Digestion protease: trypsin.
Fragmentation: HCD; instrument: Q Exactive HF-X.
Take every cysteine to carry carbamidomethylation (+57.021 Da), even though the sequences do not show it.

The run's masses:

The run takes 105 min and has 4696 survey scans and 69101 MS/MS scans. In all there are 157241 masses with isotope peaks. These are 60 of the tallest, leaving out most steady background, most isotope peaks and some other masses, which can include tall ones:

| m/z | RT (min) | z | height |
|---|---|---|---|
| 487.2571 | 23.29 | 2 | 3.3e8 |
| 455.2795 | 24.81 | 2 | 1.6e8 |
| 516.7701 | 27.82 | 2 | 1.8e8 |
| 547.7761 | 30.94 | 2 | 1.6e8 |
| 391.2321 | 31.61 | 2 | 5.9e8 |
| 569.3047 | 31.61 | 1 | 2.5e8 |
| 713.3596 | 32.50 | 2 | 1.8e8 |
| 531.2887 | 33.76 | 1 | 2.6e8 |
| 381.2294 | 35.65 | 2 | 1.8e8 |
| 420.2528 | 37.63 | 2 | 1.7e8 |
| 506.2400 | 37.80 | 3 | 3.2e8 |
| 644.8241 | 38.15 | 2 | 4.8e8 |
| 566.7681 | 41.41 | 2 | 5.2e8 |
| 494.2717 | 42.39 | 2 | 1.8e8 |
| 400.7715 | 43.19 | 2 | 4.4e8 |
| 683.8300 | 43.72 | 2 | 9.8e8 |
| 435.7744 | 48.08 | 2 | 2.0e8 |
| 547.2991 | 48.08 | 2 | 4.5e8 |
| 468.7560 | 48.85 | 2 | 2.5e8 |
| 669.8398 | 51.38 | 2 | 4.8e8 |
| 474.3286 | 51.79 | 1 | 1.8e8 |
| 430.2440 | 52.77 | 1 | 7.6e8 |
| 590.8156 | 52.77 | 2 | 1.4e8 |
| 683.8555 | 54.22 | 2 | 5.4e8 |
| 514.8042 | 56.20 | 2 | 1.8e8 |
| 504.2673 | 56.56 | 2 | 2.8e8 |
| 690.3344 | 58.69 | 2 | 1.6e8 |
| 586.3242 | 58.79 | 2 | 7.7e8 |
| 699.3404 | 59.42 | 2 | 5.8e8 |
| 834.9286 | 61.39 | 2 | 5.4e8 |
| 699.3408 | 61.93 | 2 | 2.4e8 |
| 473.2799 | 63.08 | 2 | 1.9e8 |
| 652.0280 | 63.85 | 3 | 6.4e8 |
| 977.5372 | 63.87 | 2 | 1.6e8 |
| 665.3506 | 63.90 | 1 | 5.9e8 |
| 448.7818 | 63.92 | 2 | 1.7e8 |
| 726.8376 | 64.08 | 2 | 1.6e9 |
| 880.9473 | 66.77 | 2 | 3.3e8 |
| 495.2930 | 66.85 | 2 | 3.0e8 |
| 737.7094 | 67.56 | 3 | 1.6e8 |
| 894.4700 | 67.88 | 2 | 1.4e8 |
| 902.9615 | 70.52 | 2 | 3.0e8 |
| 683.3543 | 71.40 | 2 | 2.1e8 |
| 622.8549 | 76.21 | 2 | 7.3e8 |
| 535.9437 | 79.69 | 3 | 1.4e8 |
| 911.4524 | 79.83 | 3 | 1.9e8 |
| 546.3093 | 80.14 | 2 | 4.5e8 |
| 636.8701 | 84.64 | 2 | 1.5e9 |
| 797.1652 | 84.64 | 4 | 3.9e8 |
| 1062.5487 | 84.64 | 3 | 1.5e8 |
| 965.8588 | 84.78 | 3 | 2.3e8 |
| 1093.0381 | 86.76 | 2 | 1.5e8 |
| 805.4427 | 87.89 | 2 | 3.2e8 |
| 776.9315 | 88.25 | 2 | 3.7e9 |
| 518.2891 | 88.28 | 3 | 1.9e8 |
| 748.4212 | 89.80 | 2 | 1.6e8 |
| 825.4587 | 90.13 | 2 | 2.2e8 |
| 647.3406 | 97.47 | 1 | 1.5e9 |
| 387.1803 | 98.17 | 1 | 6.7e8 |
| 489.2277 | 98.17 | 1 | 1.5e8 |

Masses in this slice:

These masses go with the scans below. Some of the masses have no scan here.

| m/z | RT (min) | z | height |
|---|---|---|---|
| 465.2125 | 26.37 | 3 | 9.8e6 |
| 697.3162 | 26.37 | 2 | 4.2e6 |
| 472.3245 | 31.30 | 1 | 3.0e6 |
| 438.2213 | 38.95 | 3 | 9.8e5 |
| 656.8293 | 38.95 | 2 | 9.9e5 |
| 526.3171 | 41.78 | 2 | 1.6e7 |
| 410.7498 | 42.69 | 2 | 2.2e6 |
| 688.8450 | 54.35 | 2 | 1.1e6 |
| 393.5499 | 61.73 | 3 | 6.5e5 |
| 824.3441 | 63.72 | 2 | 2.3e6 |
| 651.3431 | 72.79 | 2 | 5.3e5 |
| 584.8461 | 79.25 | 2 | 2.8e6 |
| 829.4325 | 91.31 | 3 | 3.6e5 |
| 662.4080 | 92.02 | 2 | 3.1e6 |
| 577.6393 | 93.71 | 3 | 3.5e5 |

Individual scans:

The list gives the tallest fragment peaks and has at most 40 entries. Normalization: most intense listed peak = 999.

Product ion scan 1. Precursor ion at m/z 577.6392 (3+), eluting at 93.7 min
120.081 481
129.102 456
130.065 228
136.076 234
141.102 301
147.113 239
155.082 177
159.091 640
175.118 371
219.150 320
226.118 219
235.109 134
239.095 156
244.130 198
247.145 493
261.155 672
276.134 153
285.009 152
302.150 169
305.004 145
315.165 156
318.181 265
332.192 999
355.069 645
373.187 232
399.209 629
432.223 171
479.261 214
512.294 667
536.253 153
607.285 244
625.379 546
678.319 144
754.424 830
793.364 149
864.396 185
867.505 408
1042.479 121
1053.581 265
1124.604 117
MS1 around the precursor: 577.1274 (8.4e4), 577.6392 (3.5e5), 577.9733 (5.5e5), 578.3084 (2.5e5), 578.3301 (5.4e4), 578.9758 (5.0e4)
ID: APGFAYAWLELISHR (0.99)
Matched peaks:
754.424 y6
512.294 y4
159.091 imm. W
399.209 y3
625.379 y5
120.081 imm. F
867.505 y7
175.118 y1
141.102 a2
1053.581 y8
607.285 b6
136.076 imm. Y
373.187 b4
226.118 b3
864.396 b8
155.082 int(PG)
302.150 int(PGF)
276.134 int(GFA)
536.253 int(PGFAY)
678.319 b7
235.109 int(AY)
1124.604 y9

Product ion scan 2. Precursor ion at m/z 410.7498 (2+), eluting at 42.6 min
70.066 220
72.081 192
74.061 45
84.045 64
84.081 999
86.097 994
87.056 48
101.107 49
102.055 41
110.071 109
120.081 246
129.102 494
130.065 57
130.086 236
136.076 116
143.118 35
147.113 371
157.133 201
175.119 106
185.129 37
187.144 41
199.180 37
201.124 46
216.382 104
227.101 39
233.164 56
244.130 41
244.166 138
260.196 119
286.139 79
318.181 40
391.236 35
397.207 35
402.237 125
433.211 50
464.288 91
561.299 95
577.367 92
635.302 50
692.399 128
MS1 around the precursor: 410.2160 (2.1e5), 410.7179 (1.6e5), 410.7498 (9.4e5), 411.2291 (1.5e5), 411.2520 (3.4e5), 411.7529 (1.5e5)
ID: KDIGFLK (0.99)
Matched peaks:
84.081 imm. K-NH3
86.097 imm. L/I
129.102 y1-H2O
147.113 y1
120.081 imm. F
130.086 y1-NH3
692.399 y6
402.237 precursor-NH3(2+)
260.196 y2
561.299 b5
577.367 y5
464.288 y4
286.139 int(DIG)
433.211 int(DIGF)
101.107 a1
244.130 b2
318.181 int(IGF)
227.101 b2-NH3
397.207 b4-NH3

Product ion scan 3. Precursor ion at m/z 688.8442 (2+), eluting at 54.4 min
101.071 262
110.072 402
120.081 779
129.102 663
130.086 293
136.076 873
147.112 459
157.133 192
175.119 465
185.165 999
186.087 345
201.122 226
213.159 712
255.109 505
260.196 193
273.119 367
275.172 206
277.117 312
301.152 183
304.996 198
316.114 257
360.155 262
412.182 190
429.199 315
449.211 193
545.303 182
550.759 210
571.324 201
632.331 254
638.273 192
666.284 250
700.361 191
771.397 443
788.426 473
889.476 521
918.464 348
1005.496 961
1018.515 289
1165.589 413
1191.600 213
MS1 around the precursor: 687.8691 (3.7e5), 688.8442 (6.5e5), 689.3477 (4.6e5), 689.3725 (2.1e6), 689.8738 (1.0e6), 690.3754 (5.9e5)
ID: no reliable match

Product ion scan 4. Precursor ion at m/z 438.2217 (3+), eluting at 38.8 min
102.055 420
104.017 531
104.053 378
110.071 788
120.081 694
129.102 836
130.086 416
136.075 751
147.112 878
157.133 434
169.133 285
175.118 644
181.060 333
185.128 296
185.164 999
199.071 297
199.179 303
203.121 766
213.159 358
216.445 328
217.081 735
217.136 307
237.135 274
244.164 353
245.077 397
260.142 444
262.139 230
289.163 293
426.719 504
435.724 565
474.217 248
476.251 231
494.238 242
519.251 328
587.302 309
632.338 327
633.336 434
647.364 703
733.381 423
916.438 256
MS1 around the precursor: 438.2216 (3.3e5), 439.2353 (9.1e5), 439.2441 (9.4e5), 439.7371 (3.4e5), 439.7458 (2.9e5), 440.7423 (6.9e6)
ID: DEVVHTLTENR (0.99)
Matched peaks:
110.071 imm. H
217.081 a2
175.118 y1
435.724 y7(2+)
426.719 y7-H2O(2+)
733.381 y6
102.055 imm. E
245.077 b2
519.251 y4
632.338 y5
289.163 y2
476.251 y8-H2O(2+)

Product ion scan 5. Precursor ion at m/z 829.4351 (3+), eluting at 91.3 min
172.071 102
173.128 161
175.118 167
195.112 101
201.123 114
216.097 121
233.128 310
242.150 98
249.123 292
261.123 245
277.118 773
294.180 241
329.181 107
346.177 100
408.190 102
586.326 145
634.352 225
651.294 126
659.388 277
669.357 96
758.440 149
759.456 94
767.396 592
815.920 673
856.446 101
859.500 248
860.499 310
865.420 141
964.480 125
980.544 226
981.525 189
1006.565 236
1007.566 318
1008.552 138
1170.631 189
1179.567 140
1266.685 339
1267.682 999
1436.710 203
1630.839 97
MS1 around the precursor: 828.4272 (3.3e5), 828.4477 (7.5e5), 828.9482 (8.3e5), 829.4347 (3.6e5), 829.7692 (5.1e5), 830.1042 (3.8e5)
ID: GNISLQSGVPPPE[+14.0157]ESPTIFLDFK (0.20); else GNISLQSGVPPPEE[+14.0157]SPTIFLDFK (0.20)
Localization is not certain.
Matched peaks, taking the likeliest candidate:
815.920 y14(2+)
767.396 y13(2+)
294.180 y2
980.544 y8
1436.710 y12
1179.567 y10-NH3
651.294 int(PPPE[+14.0157]ES)
329.181 int(SLQ)
172.071 b2
856.446 b9
1630.839 y14
669.357 y5

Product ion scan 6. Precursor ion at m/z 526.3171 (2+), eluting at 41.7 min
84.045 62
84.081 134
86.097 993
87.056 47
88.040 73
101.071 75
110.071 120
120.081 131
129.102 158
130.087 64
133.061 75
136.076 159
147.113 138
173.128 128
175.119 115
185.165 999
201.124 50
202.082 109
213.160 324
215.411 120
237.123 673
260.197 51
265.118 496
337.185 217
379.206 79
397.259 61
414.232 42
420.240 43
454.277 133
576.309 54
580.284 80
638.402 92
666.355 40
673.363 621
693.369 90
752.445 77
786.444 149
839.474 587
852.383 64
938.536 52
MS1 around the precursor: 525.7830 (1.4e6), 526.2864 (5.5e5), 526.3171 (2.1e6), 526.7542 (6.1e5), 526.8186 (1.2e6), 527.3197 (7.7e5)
ID: LVSNIAGHLK (0.99)
Matched peaks:
185.165 a2
86.097 imm. L/I
839.474 y8
213.160 b2
129.102 y1-H2O
147.113 y1
84.081 imm. K-NH3
454.277 y4
110.071 imm. H
202.082 int(SN)
638.402 y6
379.206 int(IAGH)
752.445 y7
130.087 y1-NH3
397.259 y3
938.536 y9
260.197 y2
87.056 imm. N
420.240 y8(2+)
414.232 b4

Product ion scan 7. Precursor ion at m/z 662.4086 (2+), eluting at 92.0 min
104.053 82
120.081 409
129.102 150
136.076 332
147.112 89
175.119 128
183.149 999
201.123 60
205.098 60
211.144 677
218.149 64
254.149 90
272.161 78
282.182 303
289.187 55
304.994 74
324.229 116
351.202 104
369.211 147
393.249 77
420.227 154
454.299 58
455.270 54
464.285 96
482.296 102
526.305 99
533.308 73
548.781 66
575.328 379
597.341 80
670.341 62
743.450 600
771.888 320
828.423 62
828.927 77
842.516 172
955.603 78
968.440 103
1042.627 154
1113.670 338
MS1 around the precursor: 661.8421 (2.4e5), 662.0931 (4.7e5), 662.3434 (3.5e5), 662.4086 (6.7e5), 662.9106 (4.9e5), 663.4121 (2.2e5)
ID: PLASLVPLIMAAK (0.99)
Matched peaks:
183.149 a2
211.144 b2
743.450 y7
1113.670 y11
282.182 b3
842.516 y8
1042.627 y10
420.227 y4
129.102 y1-H2O
369.211 b4
324.229 int(PLI)
351.202 b4-H2O
482.296 b5
526.305 int(PLIMA)
464.285 b5-H2O
147.112 y1
104.053 imm. M
597.341 int(PLIMAA)
955.603 y9
272.161 y3-NH3
533.308 y5
218.149 y2
201.123 y2-NH3
454.299 a5
289.187 y3
455.270 int(PLIM)

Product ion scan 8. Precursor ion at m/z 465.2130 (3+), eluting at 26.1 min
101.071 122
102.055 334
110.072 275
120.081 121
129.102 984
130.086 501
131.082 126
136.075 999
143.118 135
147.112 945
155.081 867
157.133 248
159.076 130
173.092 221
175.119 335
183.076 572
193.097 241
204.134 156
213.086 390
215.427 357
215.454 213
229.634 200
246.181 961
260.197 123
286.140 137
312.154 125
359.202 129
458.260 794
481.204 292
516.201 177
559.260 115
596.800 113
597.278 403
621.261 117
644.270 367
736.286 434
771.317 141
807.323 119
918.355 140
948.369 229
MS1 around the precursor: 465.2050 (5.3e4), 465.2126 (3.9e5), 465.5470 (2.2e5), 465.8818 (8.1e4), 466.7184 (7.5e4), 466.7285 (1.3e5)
ID: EAGYREDDPDVK (0.90)
Matched peaks:
136.075 imm. Y
129.102 y1-H2O
246.181 y2
147.112 y1
458.260 y4
183.076 b2-H2O
130.086 y1-NH3
597.278 y10(2+)
213.086 int(DP)
102.055 a1
173.092 a2
229.634 y4(2+)
516.201 int(REDD)
918.355 b8-H2O
312.154 int(PDV)
559.260 b5-H2O

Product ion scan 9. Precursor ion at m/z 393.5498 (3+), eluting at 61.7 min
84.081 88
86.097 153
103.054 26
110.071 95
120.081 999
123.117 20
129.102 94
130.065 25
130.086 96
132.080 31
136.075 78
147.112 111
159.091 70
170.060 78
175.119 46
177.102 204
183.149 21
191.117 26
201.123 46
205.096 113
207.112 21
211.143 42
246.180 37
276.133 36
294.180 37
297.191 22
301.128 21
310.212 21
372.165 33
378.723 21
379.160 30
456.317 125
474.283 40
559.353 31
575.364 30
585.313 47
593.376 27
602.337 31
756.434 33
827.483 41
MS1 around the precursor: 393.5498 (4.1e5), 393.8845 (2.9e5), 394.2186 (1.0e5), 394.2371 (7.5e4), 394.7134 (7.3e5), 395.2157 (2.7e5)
ID: FGFAYHPLVK (0.99)
Matched peaks:
120.081 imm. F
177.102 a2
86.097 imm. L/I
456.317 y4
205.096 b2
147.112 y1
130.086 y1-NH3
110.071 imm. H
129.102 y1-H2O
84.081 imm. K-NH3
136.075 imm. Y
211.143 int(PL)
827.483 y7
246.180 y2
276.133 int(GFA)
372.165 int(AYH)
756.434 y6
593.376 y5
297.191 y5(2+)
310.212 int(PLV)
301.128 int(YH)
378.723 y6(2+)
183.149 int(PL-CO)

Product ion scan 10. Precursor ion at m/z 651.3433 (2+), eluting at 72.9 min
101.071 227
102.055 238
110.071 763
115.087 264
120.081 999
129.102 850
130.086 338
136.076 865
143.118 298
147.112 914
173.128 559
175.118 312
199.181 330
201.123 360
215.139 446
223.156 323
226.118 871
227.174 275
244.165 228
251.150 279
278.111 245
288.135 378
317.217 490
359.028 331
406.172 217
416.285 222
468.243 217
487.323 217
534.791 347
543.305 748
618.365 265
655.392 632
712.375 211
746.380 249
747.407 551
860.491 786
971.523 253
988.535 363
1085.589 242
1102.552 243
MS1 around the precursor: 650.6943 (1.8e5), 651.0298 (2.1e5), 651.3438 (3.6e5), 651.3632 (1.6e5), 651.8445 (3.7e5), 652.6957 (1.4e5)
ID: [+42.0106]-SSPQLEMAVGLK (0.99)
Matched peaks:
147.112 y1
129.102 y1-H2O
860.491 y8
543.305 y10(2+)
747.407 y7
317.217 y3
988.535 y9
534.791 y10-NH3(2+)
130.086 y1-NH3
618.365 y6
971.523 y9-NH3
1085.589 y10
102.055 a1
101.071 imm. Q
416.285 y4
468.243 int(PQLE)
487.323 y5

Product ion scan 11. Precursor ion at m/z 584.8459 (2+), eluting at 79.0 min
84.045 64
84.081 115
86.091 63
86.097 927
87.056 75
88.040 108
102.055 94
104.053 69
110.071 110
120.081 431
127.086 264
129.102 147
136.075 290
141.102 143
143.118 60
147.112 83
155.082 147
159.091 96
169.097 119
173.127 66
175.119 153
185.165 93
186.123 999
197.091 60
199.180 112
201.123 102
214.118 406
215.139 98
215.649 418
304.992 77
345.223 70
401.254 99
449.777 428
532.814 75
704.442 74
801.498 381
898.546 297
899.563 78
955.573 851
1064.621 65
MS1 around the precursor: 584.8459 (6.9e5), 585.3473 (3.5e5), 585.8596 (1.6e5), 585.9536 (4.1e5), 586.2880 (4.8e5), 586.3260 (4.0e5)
ID: NVGPPFVLGLR (0.99)
Matched peaks:
186.123 a2
86.097 imm. L/I
955.573 y9
120.081 imm. F
449.777 y8(2+)
214.118 b2
801.498 y7
898.546 y8
127.086 int(GP-CO)
175.119 y1
155.082 int(GP)
401.254 y7(2+)
87.056 a1
704.442 y6
345.223 y3
197.091 b2-NH3

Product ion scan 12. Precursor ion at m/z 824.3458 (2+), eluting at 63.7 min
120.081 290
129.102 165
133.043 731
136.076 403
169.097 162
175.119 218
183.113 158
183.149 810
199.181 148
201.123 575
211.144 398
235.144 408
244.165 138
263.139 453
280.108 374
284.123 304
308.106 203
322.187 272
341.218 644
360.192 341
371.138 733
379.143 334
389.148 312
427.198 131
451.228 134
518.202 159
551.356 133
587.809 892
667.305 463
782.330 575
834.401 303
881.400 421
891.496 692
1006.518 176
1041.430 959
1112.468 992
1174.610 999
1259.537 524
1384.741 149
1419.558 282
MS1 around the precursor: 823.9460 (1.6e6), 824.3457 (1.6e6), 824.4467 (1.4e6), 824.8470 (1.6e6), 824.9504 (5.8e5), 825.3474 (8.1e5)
ID: EVCFACVDSEEFR (0.99)
Matched peaks:
1112.468 y9
1041.430 y8
371.138 b3-H2O
133.043 imm. C(cam)
782.330 y6
201.123 a2
1259.537 y10
667.305 y5
881.400 y7
379.143 int(CFA)
389.148 b3
120.081 imm. F
1419.558 y11
322.187 y2
175.119 y1
308.106 int(CF)
518.202 b4-H2O
451.228 y3
Another precursor seems to contribute: VYPLPADPNEPLPPK (2+, m/z 823.94): y2 244.165, b2 263.139, y3 341.218, b3 360.192, y5 551.356, y8 891.496, y9 1006.518, y11 1174.610, y13 1384.741

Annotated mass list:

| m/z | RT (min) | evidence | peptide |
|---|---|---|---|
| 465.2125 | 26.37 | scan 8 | EAGYREDDPDVK |
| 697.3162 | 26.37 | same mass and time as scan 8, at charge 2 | EAGYREDDPDVK |
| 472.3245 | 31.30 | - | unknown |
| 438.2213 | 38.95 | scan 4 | DEVVHTLTENR |
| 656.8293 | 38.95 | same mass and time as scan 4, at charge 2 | DEVVHTLTENR |
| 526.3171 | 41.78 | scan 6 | LVSNIAGHLK |
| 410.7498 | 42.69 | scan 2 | KDIGFLK |
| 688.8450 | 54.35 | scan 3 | unknown |
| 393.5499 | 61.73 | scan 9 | FGFAYHPLVK |
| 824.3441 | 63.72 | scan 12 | EVCFACVDSEEFR |
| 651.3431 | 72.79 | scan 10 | [+42.0106]-SSPQLEMAVGLK |
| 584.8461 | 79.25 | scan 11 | NVGPPFVLGLR |
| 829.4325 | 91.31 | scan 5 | GNISLQSGVPPPE[+14.0157]ESPTIFLDFK (only a guess) |
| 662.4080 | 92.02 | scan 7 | PLASLVPLIMAAK |
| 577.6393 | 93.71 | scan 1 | APGFAYAWLELISHR |